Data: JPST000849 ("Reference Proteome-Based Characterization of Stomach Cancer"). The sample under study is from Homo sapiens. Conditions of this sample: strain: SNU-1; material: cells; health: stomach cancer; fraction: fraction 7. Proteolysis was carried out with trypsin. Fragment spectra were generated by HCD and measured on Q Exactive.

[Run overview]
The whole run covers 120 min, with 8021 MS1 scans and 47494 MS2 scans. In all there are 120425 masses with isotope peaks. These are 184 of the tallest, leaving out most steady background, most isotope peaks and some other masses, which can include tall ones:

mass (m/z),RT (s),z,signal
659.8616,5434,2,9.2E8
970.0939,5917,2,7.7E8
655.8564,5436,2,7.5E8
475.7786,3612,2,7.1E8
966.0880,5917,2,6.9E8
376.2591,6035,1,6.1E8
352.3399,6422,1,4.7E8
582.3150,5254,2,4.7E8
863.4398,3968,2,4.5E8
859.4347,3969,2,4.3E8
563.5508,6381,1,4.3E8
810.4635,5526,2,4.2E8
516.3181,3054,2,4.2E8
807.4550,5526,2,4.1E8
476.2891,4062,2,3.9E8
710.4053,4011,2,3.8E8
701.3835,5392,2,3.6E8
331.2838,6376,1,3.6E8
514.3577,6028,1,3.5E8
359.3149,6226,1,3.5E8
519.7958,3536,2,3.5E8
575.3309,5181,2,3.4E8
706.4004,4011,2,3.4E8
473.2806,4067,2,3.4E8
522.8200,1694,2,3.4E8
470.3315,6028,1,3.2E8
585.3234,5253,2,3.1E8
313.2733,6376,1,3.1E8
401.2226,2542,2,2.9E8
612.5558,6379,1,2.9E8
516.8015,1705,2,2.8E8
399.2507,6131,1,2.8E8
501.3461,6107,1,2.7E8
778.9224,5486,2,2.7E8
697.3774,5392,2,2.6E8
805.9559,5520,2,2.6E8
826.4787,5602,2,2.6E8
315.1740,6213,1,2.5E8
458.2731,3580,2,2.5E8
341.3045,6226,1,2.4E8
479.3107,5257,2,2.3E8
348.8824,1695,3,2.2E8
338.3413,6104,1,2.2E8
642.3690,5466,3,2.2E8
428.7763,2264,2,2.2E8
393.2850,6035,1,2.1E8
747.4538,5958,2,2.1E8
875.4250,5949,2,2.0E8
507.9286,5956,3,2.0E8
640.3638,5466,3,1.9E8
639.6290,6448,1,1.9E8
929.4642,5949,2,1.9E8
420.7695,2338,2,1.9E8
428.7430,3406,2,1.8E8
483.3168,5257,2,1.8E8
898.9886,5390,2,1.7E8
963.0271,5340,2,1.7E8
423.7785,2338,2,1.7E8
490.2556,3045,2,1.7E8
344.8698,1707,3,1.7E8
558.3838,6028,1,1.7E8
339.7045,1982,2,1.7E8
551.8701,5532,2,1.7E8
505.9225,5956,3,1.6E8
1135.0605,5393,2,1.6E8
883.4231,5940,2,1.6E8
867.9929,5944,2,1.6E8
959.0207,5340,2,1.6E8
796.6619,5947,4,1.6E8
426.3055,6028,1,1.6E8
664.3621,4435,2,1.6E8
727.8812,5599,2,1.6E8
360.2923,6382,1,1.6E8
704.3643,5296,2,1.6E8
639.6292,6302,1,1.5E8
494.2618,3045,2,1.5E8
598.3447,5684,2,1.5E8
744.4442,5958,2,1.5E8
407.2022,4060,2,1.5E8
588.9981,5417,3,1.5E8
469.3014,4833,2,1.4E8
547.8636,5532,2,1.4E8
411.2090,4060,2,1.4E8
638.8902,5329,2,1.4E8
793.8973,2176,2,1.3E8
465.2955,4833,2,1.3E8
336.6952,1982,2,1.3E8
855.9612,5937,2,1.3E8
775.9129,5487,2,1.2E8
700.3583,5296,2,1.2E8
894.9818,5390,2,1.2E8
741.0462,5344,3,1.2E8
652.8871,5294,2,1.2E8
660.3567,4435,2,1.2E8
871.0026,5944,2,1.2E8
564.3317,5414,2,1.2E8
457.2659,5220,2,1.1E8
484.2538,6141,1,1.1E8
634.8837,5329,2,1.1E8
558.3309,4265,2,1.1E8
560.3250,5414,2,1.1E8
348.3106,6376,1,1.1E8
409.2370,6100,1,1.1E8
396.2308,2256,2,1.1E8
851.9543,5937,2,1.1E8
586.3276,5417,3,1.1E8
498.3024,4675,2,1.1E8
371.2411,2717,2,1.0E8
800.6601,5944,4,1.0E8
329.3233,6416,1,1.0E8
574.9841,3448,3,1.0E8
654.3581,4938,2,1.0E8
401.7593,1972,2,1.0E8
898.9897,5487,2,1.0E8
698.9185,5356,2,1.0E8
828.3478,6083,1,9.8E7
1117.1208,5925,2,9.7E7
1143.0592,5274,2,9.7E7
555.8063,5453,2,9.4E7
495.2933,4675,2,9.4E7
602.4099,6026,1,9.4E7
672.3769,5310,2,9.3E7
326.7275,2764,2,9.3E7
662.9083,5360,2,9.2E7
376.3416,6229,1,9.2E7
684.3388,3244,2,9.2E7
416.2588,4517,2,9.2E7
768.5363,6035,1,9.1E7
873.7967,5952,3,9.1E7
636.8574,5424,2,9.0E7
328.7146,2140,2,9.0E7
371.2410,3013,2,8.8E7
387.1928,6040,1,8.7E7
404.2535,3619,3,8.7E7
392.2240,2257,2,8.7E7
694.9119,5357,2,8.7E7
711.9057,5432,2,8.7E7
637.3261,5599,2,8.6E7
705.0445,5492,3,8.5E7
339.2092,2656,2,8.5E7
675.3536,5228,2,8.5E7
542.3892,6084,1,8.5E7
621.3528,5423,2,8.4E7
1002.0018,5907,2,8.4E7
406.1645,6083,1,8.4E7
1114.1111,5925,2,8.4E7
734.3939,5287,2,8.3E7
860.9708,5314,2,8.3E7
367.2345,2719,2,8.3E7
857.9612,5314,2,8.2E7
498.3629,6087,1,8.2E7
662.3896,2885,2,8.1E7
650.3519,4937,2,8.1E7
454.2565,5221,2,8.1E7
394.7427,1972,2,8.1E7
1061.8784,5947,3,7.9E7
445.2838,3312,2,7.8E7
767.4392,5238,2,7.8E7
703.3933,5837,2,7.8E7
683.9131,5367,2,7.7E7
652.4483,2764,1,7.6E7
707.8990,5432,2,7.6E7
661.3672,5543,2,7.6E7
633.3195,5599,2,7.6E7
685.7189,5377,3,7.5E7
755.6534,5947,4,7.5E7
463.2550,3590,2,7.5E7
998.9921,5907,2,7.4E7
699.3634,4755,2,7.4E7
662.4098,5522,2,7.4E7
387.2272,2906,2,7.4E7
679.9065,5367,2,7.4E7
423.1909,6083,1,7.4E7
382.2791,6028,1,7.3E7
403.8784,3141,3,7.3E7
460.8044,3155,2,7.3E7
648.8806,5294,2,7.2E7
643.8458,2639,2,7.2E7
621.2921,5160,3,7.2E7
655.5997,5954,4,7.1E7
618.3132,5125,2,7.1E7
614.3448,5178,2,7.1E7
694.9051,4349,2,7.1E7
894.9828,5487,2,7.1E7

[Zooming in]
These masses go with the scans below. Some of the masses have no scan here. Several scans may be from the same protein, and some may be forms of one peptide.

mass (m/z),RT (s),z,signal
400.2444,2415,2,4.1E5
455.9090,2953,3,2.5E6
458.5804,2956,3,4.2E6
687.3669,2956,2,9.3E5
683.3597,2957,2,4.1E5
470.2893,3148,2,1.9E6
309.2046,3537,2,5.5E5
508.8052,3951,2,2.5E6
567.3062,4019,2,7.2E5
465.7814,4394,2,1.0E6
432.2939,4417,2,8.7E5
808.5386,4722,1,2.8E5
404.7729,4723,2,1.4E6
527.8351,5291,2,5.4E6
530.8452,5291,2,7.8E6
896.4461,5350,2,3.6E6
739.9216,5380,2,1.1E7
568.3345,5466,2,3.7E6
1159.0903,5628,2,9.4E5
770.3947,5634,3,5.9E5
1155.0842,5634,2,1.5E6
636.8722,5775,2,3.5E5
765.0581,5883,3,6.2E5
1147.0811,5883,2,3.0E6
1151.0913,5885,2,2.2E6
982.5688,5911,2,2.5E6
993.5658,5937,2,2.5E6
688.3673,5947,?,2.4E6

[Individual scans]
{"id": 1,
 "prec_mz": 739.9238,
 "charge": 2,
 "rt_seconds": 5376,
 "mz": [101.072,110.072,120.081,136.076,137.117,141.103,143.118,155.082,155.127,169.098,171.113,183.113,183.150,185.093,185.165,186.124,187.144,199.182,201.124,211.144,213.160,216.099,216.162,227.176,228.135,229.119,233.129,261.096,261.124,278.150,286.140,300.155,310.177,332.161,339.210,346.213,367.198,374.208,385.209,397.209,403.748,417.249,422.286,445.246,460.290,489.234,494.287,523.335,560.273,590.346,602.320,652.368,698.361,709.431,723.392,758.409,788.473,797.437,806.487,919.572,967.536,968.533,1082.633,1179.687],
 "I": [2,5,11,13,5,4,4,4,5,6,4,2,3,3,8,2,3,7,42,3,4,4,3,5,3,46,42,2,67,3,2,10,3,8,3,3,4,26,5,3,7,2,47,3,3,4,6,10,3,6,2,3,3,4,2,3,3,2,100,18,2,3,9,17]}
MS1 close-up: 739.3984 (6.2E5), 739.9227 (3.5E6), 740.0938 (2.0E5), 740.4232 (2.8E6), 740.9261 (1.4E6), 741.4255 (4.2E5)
Shortlist:
1. DLAPYLPSVTPGLK[Label:13C(6)15N(2)] [firm, 99%]
Source protein: Stalled ribosome sensor GCN1 (GCN1, Q92616)
Explained peaks: 136.076 = Imm-Y; 137.117 = y1-18; 141.103 = int AP-28; 143.118 = int GL-28; 155.082 = int PG; 155.127 = y1; 169.098 = int AP; 171.113 = int GL; 183.150 = int LP-28; 185.093 = int PS; 201.124 = a2; 211.144 = int LP; 229.119 = b2; 233.129 = int PY-28; 261.124 = int PY; 300.155 = b3; 332.161 = int APY; 346.213 = y7-18^2; 374.208 = int PYL; 385.209 = int PSVT; 397.209 = b4; 403.748 = y8^2; 422.286 = y4; 445.246 = int LAPY; 460.290 = y9^2; 523.335 = y5; 560.273 = b5; 590.346 = y11^2; 709.431 = y7; 788.473 = y8-18; 806.487 = y8; 919.572 = y9; 1082.633 = y10; 1179.687 = y11

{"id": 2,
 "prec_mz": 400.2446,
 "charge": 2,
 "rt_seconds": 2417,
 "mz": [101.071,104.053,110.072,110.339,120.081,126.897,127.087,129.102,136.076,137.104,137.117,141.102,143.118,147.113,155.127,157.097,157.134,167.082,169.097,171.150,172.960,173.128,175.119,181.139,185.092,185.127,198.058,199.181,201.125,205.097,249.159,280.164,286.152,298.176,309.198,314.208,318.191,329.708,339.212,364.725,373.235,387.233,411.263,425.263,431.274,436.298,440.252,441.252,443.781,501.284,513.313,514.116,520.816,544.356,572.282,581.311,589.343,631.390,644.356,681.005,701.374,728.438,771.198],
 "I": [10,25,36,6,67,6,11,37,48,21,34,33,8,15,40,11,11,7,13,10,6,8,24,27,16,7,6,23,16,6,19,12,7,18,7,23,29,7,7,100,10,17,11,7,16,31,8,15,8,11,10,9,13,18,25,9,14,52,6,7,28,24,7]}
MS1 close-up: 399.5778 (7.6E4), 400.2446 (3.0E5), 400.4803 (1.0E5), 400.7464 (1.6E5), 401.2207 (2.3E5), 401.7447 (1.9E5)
Shortlist:
1. APSLLYK[Label:13C(6)15N(2)] [firm, 99%]
Source protein: Isoform 2 of Activating signal cointegrator 1 complex subunit 1 (ASCC1, Q8N9N2-2)
Explained peaks: 136.076 = Imm-Y; 137.117 = y1-18; 141.102 = a2; 155.127 = y1; 169.097 = b2; 280.164 = int PSL-18; 298.176 = int PSL; 314.208 = int SLL; 318.191 = y2; 364.725 = y6^2; 411.263 = int PSLL; 431.274 = y3; 544.356 = y4; 631.390 = y5; 728.438 = y6

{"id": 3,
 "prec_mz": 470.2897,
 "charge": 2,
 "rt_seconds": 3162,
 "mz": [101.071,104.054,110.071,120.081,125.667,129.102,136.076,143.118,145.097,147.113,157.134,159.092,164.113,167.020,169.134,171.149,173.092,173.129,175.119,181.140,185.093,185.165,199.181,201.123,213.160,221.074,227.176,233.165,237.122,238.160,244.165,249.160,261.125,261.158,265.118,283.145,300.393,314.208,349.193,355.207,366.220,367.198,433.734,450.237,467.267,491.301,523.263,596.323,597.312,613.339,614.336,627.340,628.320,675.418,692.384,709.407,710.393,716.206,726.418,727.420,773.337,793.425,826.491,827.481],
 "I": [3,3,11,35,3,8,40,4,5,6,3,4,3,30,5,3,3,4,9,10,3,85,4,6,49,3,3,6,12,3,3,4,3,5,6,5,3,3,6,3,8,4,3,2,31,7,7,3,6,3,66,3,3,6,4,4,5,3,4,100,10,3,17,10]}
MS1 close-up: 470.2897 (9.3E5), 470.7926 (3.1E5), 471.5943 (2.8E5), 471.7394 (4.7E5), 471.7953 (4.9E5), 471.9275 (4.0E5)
Shortlist:
1. IVIFTQGR[Label:13C(6)] [firm, 99%]
Source protein: Adenosine kinase (ADK, P55263)
Explained peaks: 101.071 = Imm-Q; 120.081 = Imm-F; 164.113 = y1-17; 181.140 = y1; 185.165 = a2; 213.160 = b2; 233.165 = int IF-28; 238.160 = y2; 261.158 = int IF; 349.193 = y3-17; 355.207 = y6-18^2; 366.220 = y3; 450.237 = y4-17; 467.267 = y4; 596.323 = y5-18; 597.312 = y5-17; 614.336 = y5; 709.407 = y6-18; 710.393 = y6-17; 727.420 = y6; 826.491 = y7

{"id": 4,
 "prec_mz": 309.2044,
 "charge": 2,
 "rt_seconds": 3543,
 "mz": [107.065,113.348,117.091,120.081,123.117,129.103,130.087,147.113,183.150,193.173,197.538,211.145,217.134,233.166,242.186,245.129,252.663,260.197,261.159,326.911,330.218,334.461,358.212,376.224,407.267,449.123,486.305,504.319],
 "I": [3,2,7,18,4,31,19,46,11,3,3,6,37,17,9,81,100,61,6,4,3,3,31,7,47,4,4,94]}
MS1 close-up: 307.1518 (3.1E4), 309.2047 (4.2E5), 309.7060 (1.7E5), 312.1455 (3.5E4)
Shortlist: unidentified

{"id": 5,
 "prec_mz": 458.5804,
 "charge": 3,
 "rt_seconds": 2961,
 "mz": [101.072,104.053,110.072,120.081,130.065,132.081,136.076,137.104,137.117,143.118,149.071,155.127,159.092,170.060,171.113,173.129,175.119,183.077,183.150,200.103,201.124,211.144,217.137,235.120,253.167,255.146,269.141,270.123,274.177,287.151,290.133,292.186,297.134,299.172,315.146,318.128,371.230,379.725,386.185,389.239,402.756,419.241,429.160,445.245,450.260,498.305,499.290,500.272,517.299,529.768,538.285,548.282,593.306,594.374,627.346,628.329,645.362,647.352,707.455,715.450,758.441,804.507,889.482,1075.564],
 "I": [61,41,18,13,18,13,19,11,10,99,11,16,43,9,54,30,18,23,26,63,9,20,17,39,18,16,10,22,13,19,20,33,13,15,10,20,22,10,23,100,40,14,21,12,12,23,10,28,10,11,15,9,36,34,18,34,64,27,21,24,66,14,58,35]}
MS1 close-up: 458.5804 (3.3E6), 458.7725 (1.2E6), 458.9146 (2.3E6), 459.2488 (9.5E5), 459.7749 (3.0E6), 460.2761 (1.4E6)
Shortlist:
1. VAQWMIQQPHK[Label:13C(6)15N(2)] [firm, 99%]
Source protein: Adenosine kinase (ADK, P55263)
Explained peaks: 101.072 = Imm-Q; 104.053 = Imm-M; 110.072 = Imm-H; 137.117 = y1-18; 143.118 = a2; 155.127 = y1; 159.092 = Imm-W; 171.113 = b2; 200.103 = int AQ; 235.120 = int PH; 274.177 = y2-18; 287.151 = int QW-28; 290.133 = int WM-28; 292.186 = y2; 299.172 = b3; 315.146 = int QW; 318.128 = int WM; 371.230 = y3-18; 379.725 = y6^2; 386.185 = int AQW; 389.239 = y3; 445.245 = y7^2; 499.290 = y4-18; 500.272 = y4-17; 517.299 = y4; 529.768 = y8-17^2; 538.285 = y8^2; 628.329 = y5-17; 645.362 = y5; 758.441 = y6; 889.482 = y7; 1075.564 = y8

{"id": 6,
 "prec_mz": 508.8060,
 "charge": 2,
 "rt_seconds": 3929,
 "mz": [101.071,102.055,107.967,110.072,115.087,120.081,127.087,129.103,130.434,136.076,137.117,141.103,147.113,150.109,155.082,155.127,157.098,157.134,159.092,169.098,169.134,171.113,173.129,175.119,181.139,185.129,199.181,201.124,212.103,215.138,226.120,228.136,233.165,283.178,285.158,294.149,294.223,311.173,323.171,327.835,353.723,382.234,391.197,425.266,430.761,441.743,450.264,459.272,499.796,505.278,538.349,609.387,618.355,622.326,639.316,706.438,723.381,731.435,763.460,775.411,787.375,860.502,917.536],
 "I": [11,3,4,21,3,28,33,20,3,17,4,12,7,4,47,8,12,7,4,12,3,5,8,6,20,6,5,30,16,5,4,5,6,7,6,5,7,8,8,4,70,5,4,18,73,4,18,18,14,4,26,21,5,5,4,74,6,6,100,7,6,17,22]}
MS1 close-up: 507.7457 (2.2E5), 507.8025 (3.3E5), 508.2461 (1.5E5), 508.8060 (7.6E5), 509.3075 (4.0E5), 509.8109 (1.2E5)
Shortlist:
1. VGPGPALMLR[Label:13C(6)] [firm, 99%]
Source protein: Phosphoribosylformylglycinamidine synthase (PFAS, O15067)
Explained peaks: 127.087 = int GP-28; 129.103 = a2; 141.103 = int PA-28; 155.082 = int GP; 157.098 = b2; 157.134 = int AL-28; 169.098 = int PA; 181.139 = y1; 185.129 = int AL; 212.103 = int GPG; 226.120 = int GPA; 283.178 = a4; 294.223 = y2; 311.173 = b4; 323.171 = int PGPA; 353.723 = y6^2; 382.234 = y7^2; 425.266 = y3; 430.761 = y8^2; 459.272 = y9^2; 499.796 = precursor-18^2; 538.349 = y4; 609.387 = y5; 706.438 = y6; 723.381 = b8; 763.460 = y7; 917.536 = y9

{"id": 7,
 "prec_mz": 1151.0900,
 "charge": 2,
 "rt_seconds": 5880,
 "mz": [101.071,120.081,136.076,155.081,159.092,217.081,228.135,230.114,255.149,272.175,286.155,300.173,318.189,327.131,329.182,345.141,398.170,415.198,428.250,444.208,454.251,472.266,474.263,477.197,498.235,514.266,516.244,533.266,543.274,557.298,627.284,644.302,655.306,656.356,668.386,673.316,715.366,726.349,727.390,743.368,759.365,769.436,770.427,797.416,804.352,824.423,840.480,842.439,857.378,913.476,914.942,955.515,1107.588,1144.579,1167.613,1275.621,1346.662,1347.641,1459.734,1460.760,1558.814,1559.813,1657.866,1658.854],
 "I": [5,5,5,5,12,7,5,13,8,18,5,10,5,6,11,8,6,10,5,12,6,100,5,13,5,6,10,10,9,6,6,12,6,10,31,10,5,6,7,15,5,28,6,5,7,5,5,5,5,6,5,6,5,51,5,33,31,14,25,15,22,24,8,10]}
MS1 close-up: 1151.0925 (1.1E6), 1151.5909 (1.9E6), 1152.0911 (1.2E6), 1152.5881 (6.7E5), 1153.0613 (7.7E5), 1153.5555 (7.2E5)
Shortlist:
1. WLDTQVVLAMPYDTPVPGYK[Label:13C(6)15N(2)] [firm, 99%]
Source protein: Glycogen phosphorylase, brain form (PYGB, P11216)
Explained peaks: 101.071 = Imm-Q; 136.076 = Imm-Y; 155.081 = int PG; 159.092 = Imm-W; 217.081 = int DT; 228.135 = int QV; 230.114 = int TQ; 272.175 = a2; 300.173 = b2; 318.189 = y2; 327.131 = int DTQ-18; 329.182 = int TQV; 345.141 = int DTQ; 415.198 = b3; 428.250 = int TQVV; 444.208 = int DTQV; 454.251 = y4-18; 472.266 = y4; 477.197 = int PYDT; 498.235 = b4-18; 514.266 = int PVPGY; 516.244 = b4; 627.284 = b5-17; 644.302 = b5; 668.386 = y6; 673.316 = int PYDTPV; 726.349 = b6-17; 743.368 = b6; 769.436 = y7; 824.423 = b7-18; 842.439 = b7; 955.515 = b8; 1144.579 = y10; 1275.621 = y11; 1346.662 = y12; 1459.734 = y13; 1558.814 = y14; 1559.813 = y14 isotope; 1657.866 = y15

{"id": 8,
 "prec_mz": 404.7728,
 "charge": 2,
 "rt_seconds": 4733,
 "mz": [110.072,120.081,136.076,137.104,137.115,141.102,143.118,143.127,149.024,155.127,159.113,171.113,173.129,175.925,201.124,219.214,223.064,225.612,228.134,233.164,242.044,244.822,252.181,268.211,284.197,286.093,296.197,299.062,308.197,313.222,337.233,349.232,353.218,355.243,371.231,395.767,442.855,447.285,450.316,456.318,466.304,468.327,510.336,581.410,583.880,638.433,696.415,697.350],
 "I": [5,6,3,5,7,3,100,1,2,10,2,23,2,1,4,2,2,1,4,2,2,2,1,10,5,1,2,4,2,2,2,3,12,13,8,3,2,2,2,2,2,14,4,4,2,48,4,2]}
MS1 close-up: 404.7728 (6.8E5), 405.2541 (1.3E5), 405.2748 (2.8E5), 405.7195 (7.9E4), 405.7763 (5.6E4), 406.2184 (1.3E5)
Shortlist:
1. GLGILSLK[Label:13C(6)15N(2)] [firm, 99%]
Source protein: Stalled ribosome sensor GCN1 (GCN1, Q92616)
Explained peaks: 137.115 = y1-18; 143.118 = a2; 155.127 = y1; 171.113 = b2; 173.129 = int LS-28; 201.124 = int LS; 228.134 = b3; 268.211 = y2; 284.197 = int LGI; 337.233 = y3-18; 355.243 = y3; 371.231 = int GILS; 395.767 = precursor-18^2; 450.316 = y4-18; 468.327 = y4; 581.410 = y5; 638.433 = y6

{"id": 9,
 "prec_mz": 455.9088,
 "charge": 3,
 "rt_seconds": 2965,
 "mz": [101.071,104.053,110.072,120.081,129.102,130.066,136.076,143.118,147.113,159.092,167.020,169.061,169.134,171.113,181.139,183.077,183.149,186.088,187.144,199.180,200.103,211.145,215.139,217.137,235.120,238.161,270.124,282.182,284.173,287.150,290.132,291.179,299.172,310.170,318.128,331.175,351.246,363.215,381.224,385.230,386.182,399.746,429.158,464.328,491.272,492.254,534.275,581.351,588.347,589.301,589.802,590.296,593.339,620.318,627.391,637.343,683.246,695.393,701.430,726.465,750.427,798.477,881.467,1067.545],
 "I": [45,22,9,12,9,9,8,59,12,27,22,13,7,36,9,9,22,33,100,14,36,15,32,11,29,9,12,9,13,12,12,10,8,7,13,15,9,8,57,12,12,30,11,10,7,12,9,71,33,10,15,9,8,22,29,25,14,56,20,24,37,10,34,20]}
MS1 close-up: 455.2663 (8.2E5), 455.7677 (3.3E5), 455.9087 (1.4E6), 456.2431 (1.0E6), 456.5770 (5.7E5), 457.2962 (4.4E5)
Relative to scan 5, the neutral mass is about 8.01 Da lighter. Shared peaks include scan 5's b2 and b3. Moved by the same mass: that scan's y1 to 147.113, y2 to 284.173, y3 to 381.224, y5 to 637.343, y6 to 750.427.
Shortlist:
1. VAQWMIQQPHK [firm, 99%]
Source protein: Adenosine kinase (ADK, P55263)
Explained peaks: 101.071 = Imm-Q; 104.053 = Imm-M; 110.072 = Imm-H; 129.102 = y1-18; 143.118 = a2; 147.113 = y1; 159.092 = Imm-W; 171.113 = b2; 284.173 = y2; 299.172 = b3; 363.215 = y3-18; 381.224 = y3; 386.182 = int AQW; 491.272 = y4-18; 492.254 = y4-17; 534.275 = y8^2; 620.318 = y5-17; 637.343 = y5; 750.427 = y6; 881.467 = y7; 1067.545 = y8

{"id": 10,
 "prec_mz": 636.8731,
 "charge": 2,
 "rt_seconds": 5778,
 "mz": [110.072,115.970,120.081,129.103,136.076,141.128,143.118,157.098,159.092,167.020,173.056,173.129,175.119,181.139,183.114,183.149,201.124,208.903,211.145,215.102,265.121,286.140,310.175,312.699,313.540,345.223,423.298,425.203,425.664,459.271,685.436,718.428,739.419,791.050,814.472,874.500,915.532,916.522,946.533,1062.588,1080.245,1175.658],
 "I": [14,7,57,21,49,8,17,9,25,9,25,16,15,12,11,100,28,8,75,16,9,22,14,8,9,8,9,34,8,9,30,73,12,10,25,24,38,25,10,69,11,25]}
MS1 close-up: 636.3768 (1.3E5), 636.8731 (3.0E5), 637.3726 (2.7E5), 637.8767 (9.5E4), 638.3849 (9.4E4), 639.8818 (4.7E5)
Shortlist:
1. PLFTELLNGIR [good, 90%]
Source protein: Stalled ribosome sensor GCN1 (GCN1, Q92616)
Explained peaks: 120.081 = Imm-F; 175.119 = y1; 183.149 = a2; 211.145 = b2; 345.223 = y3; 459.271 = y4; 685.436 = y6; 814.472 = b7; 915.532 = y8; 1062.588 = y9; 1175.658 = y10

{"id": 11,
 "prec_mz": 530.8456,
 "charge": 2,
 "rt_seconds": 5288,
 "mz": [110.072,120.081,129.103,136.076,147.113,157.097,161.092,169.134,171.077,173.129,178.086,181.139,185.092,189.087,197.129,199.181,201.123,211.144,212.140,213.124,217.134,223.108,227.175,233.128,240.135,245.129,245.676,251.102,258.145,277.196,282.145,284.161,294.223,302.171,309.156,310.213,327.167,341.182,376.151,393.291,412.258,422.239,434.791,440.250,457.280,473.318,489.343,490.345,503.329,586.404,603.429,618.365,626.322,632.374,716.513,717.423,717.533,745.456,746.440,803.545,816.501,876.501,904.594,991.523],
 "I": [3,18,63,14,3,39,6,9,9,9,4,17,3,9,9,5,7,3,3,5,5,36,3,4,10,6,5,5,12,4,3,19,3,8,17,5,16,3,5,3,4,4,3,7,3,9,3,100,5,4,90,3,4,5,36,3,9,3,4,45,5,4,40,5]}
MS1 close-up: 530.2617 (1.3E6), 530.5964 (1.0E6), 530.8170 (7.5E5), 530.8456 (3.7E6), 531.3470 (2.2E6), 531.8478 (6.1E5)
Shortlist:
1. GVTSILPVLR[Label:13C(6)] [firm, 99%]
Source protein: Stalled ribosome sensor GCN1 (GCN1, Q92616)
Explained peaks: 129.103 = a2; 157.097 = b2; 161.092 = int TS-28; 169.134 = int PV-28; 171.077 = int TS-18; 173.129 = int VT-28; 181.139 = y1; 189.087 = int TS; 197.129 = int PV; 199.181 = int IL-28; 201.123 = int VT; 211.144 = int LP; 227.175 = int IL; 240.135 = b3-18; 258.145 = b3; 277.196 = y2-17; 284.161 = int TSI-18; 294.223 = y2; 302.171 = int TSI; 310.213 = int LPV; 327.167 = b4-18; 393.291 = y3; 440.250 = b5-18; 473.318 = y4-17; 490.345 = y4; 586.404 = y5-17; 603.429 = y5; 716.513 = y6; 803.545 = y7; 904.594 = y8

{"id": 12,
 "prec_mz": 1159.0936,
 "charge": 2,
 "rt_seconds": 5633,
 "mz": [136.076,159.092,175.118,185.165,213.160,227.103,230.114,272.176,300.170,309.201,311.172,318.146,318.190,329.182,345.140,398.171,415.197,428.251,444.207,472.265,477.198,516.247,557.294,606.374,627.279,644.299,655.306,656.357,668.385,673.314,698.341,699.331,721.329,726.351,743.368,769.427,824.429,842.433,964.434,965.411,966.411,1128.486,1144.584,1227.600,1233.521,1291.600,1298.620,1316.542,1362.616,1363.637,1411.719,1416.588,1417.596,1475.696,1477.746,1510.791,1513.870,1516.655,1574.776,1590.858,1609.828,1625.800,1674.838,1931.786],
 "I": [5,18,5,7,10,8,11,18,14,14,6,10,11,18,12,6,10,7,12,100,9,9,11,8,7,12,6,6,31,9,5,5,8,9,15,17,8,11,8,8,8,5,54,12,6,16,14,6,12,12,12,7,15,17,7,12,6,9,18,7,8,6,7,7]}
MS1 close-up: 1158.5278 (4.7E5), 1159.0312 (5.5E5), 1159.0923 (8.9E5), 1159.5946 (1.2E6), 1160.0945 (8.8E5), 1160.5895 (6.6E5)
Relative to scan 7, the neutral mass is about 16.01 Da heavier. Shared peaks include scan 7's b5, b6, b7, y2, y4, y6, y7 and y10. Shifted by that mass: that scan's y11 to 1291.600.
Shortlist:
1. WLDTQVVLAM[Oxidation]PYDTPVPGYK[Label:13C(6)15N(2)] [firm, 99%]
Source protein: Glycogen phosphorylase, brain form (PYGB, P11216)
Explained peaks: 136.076 = Imm-Y; 159.092 = Imm-W; 185.165 = int VL-28; 213.160 = int VL; 230.114 = int TQ; 272.176 = a2; 300.170 = b2; 311.172 = int TQV-18; 318.146 = int PGY; 318.190 = y2; 329.182 = int TQV; 345.140 = int DTQ; 415.197 = b3; 428.251 = int TQVV; 444.207 = int DTQV; 472.265 = y4; 477.198 = int PYDT; 516.247 = b4; 627.279 = b5-17; 644.299 = b5; 668.385 = y6; 673.314 = y12-17^2; 726.351 = b6-17; 743.368 = b6; 769.427 = y7; 824.429 = b7-18; 842.433 = b7; 1144.584 = y10; 1291.600 = y11; 1510.791 = y14-64; 1574.776 = y14

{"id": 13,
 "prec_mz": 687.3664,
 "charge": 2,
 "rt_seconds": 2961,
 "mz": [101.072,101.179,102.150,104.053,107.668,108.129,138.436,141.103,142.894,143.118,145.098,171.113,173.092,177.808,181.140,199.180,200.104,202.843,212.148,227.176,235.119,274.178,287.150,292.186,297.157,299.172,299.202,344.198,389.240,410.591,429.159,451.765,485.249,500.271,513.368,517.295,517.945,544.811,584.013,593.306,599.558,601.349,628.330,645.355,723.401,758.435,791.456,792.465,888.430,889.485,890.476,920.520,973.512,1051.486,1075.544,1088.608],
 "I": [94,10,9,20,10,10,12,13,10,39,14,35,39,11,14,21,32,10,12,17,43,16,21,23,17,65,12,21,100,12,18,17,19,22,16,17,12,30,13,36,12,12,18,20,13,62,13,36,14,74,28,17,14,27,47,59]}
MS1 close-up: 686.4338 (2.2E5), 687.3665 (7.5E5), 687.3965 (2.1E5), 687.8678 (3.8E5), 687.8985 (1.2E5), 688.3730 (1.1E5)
Same neutral mass as scan 5, at another charge and at about the same time. Shared peaks include that scan's b3, y2, y3, y4, y5, y6, y7 and y8.
Shortlist:
1. VAQWMIQQPHK[Label:13C(6)15N(2)] [firm, 99%]
Source protein: Adenosine kinase (ADK, P55263)
Explained peaks: 101.072 = Imm-Q; 104.053 = Imm-M; 143.118 = a2; 171.113 = b2; 274.178 = y2-18; 292.186 = y2; 299.172 = b3; 389.240 = y3; 485.249 = b4; 500.271 = y4-17; 517.295 = y4; 628.330 = y5-17; 645.355 = y5; 758.435 = y6; 889.485 = y7; 1075.544 = y8

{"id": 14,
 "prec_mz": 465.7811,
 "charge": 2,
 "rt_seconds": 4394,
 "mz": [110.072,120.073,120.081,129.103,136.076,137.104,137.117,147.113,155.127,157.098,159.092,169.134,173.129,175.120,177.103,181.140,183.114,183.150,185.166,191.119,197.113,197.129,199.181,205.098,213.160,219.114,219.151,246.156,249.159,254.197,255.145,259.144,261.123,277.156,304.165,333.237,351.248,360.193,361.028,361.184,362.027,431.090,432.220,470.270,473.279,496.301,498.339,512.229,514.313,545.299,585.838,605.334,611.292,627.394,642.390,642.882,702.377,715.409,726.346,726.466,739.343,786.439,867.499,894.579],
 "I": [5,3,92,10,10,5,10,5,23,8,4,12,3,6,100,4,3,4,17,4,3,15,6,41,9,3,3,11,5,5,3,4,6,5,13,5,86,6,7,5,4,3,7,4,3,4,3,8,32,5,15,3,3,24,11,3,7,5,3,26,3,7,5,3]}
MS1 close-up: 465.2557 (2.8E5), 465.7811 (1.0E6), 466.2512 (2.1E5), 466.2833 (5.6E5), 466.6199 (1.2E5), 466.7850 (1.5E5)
Shortlist:
1. GFVLYPVK[Label:13C(6)15N(2)] [firm, 99%]
Source protein: DNA-directed RNA polymerase II subunit RPB7 (POLR2G, P62487)
Explained peaks: 120.081 = Imm-F; 136.076 = Imm-Y; 137.117 = y1-18; 155.127 = y1; 169.134 = int PV-28; 177.103 = a2; 185.166 = int VL-28; 197.129 = int PV; 205.098 = b2; 213.160 = int VL; 249.159 = int LY-28; 254.197 = y2; 261.123 = int YP; 277.156 = int LY; 304.165 = b3; 333.237 = y3-18; 351.248 = y3; 360.193 = int YPV; 473.279 = int VLYP; 496.301 = y4-18; 514.313 = y4; 627.394 = y5; 726.466 = y6

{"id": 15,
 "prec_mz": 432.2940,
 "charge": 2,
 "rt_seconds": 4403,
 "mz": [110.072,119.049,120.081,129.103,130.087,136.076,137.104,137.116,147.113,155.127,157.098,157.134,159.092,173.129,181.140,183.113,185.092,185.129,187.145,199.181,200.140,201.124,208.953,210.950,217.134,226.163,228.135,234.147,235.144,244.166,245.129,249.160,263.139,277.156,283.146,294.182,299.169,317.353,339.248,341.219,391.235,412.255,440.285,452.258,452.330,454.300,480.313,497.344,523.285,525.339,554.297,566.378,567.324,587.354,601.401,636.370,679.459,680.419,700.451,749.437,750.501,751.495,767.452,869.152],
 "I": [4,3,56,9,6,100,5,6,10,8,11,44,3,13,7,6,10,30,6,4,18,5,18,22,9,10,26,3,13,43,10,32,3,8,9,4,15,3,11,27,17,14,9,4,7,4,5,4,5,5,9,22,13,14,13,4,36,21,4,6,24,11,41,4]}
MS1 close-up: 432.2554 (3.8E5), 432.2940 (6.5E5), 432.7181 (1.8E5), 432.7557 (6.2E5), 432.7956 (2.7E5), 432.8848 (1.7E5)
Shortlist:
1. LAINLLAK[Label:13C(6)15N(2)] [firm, 99%]
Source protein: Epidermal growth factor receptor kinase substrate 8-like protein 2 (EPS8L2, Q9H6S3)
Explained peaks: 137.116 = y1-18; 155.127 = y1; 157.134 = a2; 185.129 = b2; 226.163 = y2; 299.169 = int AIN; 339.248 = y3; 341.219 = int INL; 412.255 = b4; 452.330 = y4; 454.300 = int INLL; 497.344 = a5; 525.339 = b5; 566.378 = y5; 679.459 = y6; 750.501 = y7

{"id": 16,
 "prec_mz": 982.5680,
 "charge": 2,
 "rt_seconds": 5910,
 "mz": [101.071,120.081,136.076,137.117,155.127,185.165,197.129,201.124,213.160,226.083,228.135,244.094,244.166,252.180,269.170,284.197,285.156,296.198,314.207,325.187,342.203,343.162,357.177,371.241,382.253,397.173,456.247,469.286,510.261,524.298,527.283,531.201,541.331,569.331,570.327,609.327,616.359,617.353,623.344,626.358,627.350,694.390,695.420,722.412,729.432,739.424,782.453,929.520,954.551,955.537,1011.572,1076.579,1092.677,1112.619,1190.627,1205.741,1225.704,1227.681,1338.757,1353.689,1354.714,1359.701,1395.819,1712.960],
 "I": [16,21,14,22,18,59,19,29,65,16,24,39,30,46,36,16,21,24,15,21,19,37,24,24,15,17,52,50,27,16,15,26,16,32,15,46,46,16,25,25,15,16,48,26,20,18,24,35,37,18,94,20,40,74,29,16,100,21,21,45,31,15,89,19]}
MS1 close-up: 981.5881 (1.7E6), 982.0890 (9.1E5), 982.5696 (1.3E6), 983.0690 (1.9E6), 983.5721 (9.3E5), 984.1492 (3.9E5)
Shortlist:
1. IVENLGILTGPQLFSLNK[Label:13C(6)15N(2)] [firm, 99%]
Source protein: Epidermal growth factor receptor kinase substrate 8-like protein 2 (EPS8L2, Q9H6S3)
Explained peaks: 101.071 = Imm-Q; 120.081 = Imm-F; 137.117 = y1-18; 155.127 = y1; 185.165 = a2; 201.124 = int SL; 213.160 = b2; 226.083 = int EN-18; 228.135 = int NL; 244.094 = int EN; 269.170 = y2; 284.197 = int LGI; 285.156 = int NLG; 314.207 = a3; 342.203 = b3; 343.162 = int VEN; 357.177 = int ENL; 382.253 = y3; 456.247 = b4; 469.286 = y4; 569.331 = b5; 609.327 = b6-17; 616.359 = y5; 626.358 = b6; 722.412 = b7-17; 729.432 = y6; 954.551 = y8; 1011.572 = y9; 1112.619 = y10; 1225.704 = y11; 1395.819 = y13

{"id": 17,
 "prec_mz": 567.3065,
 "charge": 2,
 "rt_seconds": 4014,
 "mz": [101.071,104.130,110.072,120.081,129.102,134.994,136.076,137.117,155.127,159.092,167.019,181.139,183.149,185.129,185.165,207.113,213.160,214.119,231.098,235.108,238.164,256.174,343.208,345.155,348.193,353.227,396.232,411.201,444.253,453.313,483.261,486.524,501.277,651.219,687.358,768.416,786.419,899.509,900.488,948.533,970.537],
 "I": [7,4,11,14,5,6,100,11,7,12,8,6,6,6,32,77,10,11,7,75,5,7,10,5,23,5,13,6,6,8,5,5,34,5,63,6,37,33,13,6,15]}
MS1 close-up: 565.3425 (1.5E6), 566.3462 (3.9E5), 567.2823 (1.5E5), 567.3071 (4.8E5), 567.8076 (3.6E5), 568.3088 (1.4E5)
Shortlist:
1. YALVWGTSTK[Label:13C(6)15N(2)] [firm, 99%]
Source protein: Developmentally-regulated GTP-binding protein 2 (DRG2, P55039)
Explained peaks: 136.076 = Imm-Y; 137.117 = y1-18; 155.127 = y1; 159.092 = Imm-W; 185.129 = int AL; 185.165 = int LV-28; 207.113 = a2; 213.160 = int LV; 235.108 = b2; 238.164 = y2-18; 256.174 = y2; 343.208 = y3; 345.155 = int WGT; 348.193 = b3; 444.253 = y4; 483.261 = y5-18; 501.277 = y5; 687.358 = y6; 768.416 = y7-18; 786.419 = y7; 899.509 = y8; 970.537 = y9

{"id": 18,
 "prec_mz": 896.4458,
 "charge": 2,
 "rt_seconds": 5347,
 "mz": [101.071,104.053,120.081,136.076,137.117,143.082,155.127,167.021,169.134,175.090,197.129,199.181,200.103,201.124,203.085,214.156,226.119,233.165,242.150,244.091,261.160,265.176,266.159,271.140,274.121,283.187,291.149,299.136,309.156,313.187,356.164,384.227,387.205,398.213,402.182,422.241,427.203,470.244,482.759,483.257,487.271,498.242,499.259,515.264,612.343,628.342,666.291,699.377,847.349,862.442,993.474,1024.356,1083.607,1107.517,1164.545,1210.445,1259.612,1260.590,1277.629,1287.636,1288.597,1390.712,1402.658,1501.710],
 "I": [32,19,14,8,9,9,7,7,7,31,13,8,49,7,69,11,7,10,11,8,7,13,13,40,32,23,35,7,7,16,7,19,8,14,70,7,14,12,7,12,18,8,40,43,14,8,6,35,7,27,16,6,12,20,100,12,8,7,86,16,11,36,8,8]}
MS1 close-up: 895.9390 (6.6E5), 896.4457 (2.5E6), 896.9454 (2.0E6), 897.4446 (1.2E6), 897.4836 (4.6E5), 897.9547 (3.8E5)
Shortlist:
1. MAAQIIGNMYSLTDQK[Label:13C(6)15N(2)] [firm, 99%]
Source protein: Stalled ribosome sensor GCN1 (GCN1, Q92616)
Explained peaks: 101.071 = Imm-Q; 104.053 = Imm-M; 136.076 = Imm-Y; 137.117 = y1-18; 143.082 = int AA; 155.127 = y1; 175.090 = a2; 200.103 = int AQ; 201.124 = int SL; 203.085 = b2; 214.156 = int QI-28; 242.150 = int QI; 244.091 = int DQ; 265.176 = y2-18; 266.159 = y2-17; 271.140 = int AAQ; 274.121 = b3; 283.187 = y2; 313.187 = int AQI; 384.227 = int AAQI; 398.213 = y3; 402.182 = b4; 487.271 = a5; 498.242 = b5-17; 499.259 = y4; 515.264 = b5; 612.343 = y5; 628.342 = b6; 699.377 = y6; 862.442 = y7; 993.474 = y8; 1107.517 = y9; 1164.545 = y10; 1259.612 = y11-18; 1260.590 = y11-17; 1277.629 = y11; 1390.712 = y12

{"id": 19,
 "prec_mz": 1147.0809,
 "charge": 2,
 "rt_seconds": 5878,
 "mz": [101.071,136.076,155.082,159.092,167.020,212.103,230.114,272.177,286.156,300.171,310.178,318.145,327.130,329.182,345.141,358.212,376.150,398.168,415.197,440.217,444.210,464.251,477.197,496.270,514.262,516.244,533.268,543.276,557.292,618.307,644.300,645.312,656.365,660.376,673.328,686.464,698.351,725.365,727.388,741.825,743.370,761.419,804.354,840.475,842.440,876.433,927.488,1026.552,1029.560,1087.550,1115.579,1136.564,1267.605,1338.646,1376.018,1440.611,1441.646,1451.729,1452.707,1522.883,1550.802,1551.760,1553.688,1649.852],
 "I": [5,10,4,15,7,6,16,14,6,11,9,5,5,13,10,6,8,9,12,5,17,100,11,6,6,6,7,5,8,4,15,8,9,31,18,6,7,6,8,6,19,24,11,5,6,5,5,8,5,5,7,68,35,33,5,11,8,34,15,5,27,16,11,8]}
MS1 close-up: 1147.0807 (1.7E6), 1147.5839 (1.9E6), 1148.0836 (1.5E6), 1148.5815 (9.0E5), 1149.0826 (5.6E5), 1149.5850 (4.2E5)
Relative to scan 7, this peptide measures about 8.02 Da lighter. Shared peaks include scan 7's b2, b3, b4, b5, b6 and b7. Moved by the same mass: scan 7's y2 to 310.178, y4 to 464.251, y6 to 660.376, y7 to 761.419, y10 to 1136.564.
Shortlist:
1. WLDTQVVLAMPYDTPVPGYK [firm, 99%]
Source protein: Glycogen phosphorylase, brain form (PYGB, P11216)
Explained peaks: 101.071 = Imm-Q; 136.076 = Imm-Y; 155.082 = int PG; 159.092 = Imm-W; 212.103 = int TQ-18; 230.114 = int TQ; 272.177 = a2; 300.171 = b2; 310.178 = y2; 318.145 = int PGY; 327.130 = int DTQ-18; 329.182 = int TQV; 345.141 = int DTQ; 376.150 = int PYD; 415.197 = b3; 444.210 = int DTQV; 464.251 = y4; 477.197 = int PYDT; 516.244 = b4; 644.300 = b5; 660.376 = y6; 725.365 = b6-18; 743.370 = b6; 761.419 = y7; 842.440 = b7; 876.433 = y8; 1026.552 = b9; 1136.564 = y10; 1267.605 = y11; 1338.646 = y12; 1451.729 = y13; 1550.802 = y14; 1649.852 = y15

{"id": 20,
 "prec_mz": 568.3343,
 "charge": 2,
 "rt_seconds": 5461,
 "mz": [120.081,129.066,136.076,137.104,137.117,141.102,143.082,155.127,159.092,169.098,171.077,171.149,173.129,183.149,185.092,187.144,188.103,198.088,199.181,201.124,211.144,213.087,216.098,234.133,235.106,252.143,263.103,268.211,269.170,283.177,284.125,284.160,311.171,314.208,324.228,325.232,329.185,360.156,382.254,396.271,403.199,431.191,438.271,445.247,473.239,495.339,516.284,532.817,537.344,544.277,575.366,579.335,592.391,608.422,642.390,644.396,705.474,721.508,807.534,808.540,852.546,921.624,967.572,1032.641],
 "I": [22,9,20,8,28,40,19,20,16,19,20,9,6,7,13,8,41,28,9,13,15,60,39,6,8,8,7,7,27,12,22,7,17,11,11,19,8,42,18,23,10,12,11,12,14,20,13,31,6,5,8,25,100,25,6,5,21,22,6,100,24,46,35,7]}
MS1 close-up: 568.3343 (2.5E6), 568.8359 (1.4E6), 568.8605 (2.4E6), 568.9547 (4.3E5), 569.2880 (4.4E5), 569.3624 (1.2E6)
Shortlist:
1. APDFLPLLNK[Label:13C(6)15N(2)] [firm, 99%]
Source protein: Protein XRP2 (RP2, O75695)
Explained peaks: 120.081 = Imm-F; 137.117 = y1-18; 141.102 = a2; 155.127 = y1; 169.098 = b2; 252.143 = y2-17; 269.170 = y2; 284.125 = b3; 324.228 = int LPL; 360.156 = int PDF; 382.254 = y3; 403.199 = a4; 431.191 = b4; 438.271 = int PLLN; 473.239 = int PDFL; 495.339 = y4; 516.284 = a5; 532.817 = y9^2; 544.277 = b5; 575.366 = y5-17; 592.391 = y5; 705.474 = y6; 852.546 = y7; 967.572 = y8

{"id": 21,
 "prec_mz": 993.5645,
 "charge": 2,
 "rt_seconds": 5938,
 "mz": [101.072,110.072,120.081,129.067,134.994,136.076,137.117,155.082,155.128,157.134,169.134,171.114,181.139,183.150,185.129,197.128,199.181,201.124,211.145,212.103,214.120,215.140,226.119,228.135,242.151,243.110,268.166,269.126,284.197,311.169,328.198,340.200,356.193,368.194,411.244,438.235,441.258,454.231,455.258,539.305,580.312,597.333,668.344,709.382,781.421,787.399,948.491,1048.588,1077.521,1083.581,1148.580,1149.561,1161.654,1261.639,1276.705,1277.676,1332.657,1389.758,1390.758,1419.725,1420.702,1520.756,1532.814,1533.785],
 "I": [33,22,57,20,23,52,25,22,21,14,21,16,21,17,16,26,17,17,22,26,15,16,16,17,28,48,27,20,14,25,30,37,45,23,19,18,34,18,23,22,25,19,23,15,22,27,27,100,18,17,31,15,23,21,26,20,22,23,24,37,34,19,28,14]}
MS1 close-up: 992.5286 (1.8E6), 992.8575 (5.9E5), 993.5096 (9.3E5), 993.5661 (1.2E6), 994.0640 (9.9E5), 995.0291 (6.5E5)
Shortlist:
1. GANIQLLDLPGIIEGAAQGK[Label:13C(6)15N(2)] [firm, 99%]
Source protein: Developmentally-regulated GTP-binding protein 2 (DRG2, P55039)
Explained peaks: 101.072 = a2; 129.067 = b2; 137.117 = y1-18; 155.128 = y1; 243.110 = b3; 268.166 = int LPG; 284.197 = int GII; 328.198 = a4; 356.193 = b4; 411.244 = y4; 539.305 = y6; 580.312 = b6-17; 597.333 = b6; 668.344 = y7; 781.421 = y8; 1048.588 = y11; 1161.654 = y12; 1276.705 = y13; 1389.758 = y14; 1390.758 = y14 isotope

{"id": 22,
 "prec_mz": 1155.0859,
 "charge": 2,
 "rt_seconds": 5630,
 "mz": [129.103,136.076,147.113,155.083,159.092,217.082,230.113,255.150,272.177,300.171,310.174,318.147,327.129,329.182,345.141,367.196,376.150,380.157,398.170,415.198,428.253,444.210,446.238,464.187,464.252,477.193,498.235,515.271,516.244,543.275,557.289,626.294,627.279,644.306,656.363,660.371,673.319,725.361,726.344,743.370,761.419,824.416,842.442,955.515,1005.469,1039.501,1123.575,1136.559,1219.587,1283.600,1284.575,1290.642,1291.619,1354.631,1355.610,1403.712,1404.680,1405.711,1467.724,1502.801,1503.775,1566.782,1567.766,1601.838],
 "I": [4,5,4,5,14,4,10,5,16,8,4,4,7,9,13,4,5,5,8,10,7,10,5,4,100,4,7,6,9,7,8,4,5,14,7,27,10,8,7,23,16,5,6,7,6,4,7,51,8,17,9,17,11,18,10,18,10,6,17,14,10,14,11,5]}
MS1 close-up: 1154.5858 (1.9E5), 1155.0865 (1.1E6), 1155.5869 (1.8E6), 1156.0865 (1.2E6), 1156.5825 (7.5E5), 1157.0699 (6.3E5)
Relative to scan 12, the neutral mass is about 8.02 Da lighter. Recurring here: that scan's b2, b3, b4, b5, b6 and b7. Shifted by that mass: that scan's y2 to 310.174, y4 to 464.252, y6 to 660.371, y7 to 761.419, y10 to 1136.559.
Shortlist:
1. WLDTQVVLAM[Oxidation]PYDTPVPGYK [firm, 99%]
Source protein: Glycogen phosphorylase, brain form (PYGB, P11216)
Explained peaks: 129.103 = y1-18; 136.076 = Imm-Y; 147.113 = y1; 155.083 = int PG; 159.092 = Imm-W; 217.082 = int DT; 230.113 = int TQ; 272.177 = a2; 300.171 = b2; 310.174 = y2; 318.147 = int PGY; 327.129 = int DTQ-18; 329.182 = int TQV; 345.141 = int DTQ; 367.196 = y3; 376.150 = int PYD; 415.198 = b3; 428.253 = int TQVV; 444.210 = int DTQV; 446.238 = y4-18; 464.252 = y4; 498.235 = b4-18; 516.244 = b4; 626.294 = b5-18; 627.279 = b5-17; 644.306 = b5; 660.371 = y6; 673.319 = int PYDTPV; 725.361 = b6-18; 726.344 = b6-17; 743.370 = b6; 761.419 = y7; 824.416 = b7-18; 842.442 = b7; 955.515 = b8; 1039.501 = y9; 1136.559 = y10; 1283.600 = y11; 1290.642 = y12-64; 1354.631 = y12; 1403.712 = y13-64; 1467.724 = y13; 1566.782 = y14

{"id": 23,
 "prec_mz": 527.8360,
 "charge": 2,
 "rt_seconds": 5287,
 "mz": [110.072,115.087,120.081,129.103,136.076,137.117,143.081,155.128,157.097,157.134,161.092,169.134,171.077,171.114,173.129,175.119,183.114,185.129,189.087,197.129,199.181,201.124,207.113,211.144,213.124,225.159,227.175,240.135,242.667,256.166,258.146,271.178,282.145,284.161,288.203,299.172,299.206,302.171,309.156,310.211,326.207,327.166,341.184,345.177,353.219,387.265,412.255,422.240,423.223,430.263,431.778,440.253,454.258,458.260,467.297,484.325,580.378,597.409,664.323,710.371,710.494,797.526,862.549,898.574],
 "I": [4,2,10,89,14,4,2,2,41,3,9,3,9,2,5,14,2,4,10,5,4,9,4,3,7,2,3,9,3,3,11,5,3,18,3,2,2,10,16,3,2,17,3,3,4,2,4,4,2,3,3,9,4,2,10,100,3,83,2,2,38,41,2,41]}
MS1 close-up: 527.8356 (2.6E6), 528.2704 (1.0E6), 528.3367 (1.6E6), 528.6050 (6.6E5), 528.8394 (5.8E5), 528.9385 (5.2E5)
Against scan 11, the neutral mass is about 6.02 Da lighter. Shared peaks include scan 11's b2 and b3. Shifted by that mass: that scan's y1 to 175.119, y2 to 288.203, y4 to 484.325, y5 to 597.409, y6 to 710.494.
Shortlist:
1. GVTSILPVLR [firm, 99%]
Source protein: Stalled ribosome sensor GCN1 (GCN1, Q92616)
Explained peaks: 129.103 = a2; 157.097 = b2; 161.092 = int TS-28; 169.134 = int PV-28; 171.077 = int TS-18; 173.129 = int VT-28; 175.119 = y1; 183.114 = int VT-18; 189.087 = int TS; 197.129 = int PV; 199.181 = int IL-28; 201.124 = int VT; 211.144 = int LP; 227.175 = int IL; 240.135 = b3-18; 258.146 = b3; 271.178 = y2-17; 284.161 = int TSI-18; 288.203 = y2; 299.206 = y5^2; 302.171 = int TSI; 310.211 = int LPV; 327.166 = b4-18; 345.177 = b4; 430.263 = a5; 440.253 = b5-18; 458.260 = b5; 467.297 = y4-17; 484.325 = y4; 580.378 = y5-17; 597.409 = y5; 710.494 = y6; 797.526 = y7; 862.549 = b9-18; 898.574 = y8

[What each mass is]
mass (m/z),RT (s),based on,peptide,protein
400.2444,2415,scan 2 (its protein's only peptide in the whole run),APSLLYK[Label:13C(6)15N(2)],ASCC1 (rests on one peptide)
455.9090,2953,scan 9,VAQWMIQQPHK,ADK
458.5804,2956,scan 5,VAQWMIQQPHK[Label:13C(6)15N(2)],ADK
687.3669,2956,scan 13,VAQWMIQQPHK[Label:13C(6)15N(2)],ADK
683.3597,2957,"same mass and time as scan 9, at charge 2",VAQWMIQQPHK,ADK
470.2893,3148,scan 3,IVIFTQGR[Label:13C(6)],ADK
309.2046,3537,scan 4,unlabelled,-
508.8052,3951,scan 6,VGPGPALMLR[Label:13C(6)],PFAS
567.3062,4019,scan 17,YALVWGTSTK[Label:13C(6)15N(2)],DRG2
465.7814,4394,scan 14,GFVLYPVK[Label:13C(6)15N(2)],POLR2G
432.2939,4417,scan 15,LAINLLAK[Label:13C(6)15N(2)],EPS8L2
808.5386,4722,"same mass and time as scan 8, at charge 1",GLGILSLK[Label:13C(6)15N(2)],GCN1
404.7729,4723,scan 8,GLGILSLK[Label:13C(6)15N(2)],GCN1
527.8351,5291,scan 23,GVTSILPVLR,GCN1
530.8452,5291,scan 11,GVTSILPVLR[Label:13C(6)],GCN1
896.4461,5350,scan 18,MAAQIIGNMYSLTDQK[Label:13C(6)15N(2)],GCN1
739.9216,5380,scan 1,DLAPYLPSVTPGLK[Label:13C(6)15N(2)],GCN1
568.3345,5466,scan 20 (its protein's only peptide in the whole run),APDFLPLLNK[Label:13C(6)15N(2)],RP2 (rests on one peptide)
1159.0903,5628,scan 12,WLDTQVVLAM[Oxidation]PYDTPVPGYK[Label:13C(6)15N(2)],PYGB
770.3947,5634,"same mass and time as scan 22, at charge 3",WLDTQVVLAM[Oxidation]PYDTPVPGYK,PYGB
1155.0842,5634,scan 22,WLDTQVVLAM[Oxidation]PYDTPVPGYK,PYGB
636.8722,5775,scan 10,PLFTELLNGIR,GCN1
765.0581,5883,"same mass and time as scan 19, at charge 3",WLDTQVVLAMPYDTPVPGYK,PYGB
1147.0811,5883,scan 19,WLDTQVVLAMPYDTPVPGYK,PYGB
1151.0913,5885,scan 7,WLDTQVVLAMPYDTPVPGYK[Label:13C(6)15N(2)],PYGB
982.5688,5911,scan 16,IVENLGILTGPQLFSLNK[Label:13C(6)15N(2)],EPS8L2
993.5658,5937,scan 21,GANIQLLDLPGIIEGAAQGK[Label:13C(6)15N(2)],DRG2
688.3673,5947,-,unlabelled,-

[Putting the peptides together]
- Scans 1, 8, 10, 11, 18 and 23: 5 peptides of Stalled ribosome sensor GCN1 (GCN1, Q92616). These scans cover residues 1407-1414, 1634-1663, 2260-2269 and 2383-2393 of its 2671 residues.
- Scans 3, 5, 9 and 13: 2 peptides of Adenosine kinase (ADK, P55263). These scans cover residues 89-99 and 278-285 of its 362 residues.
- Scans 15 and 16: 2 peptides of Epidermal growth factor receptor kinase substrate 8-like protein 2 (EPS8L2, Q9H6S3). These scans cover residues 323-330 and 646-663 of its 715 residues.
- Scans 17 and 21: 2 peptides of Developmentally-regulated GTP-binding protein 2 (DRG2, P55039). These scans cover residues 108-127 and 332-341 of its 364 residues.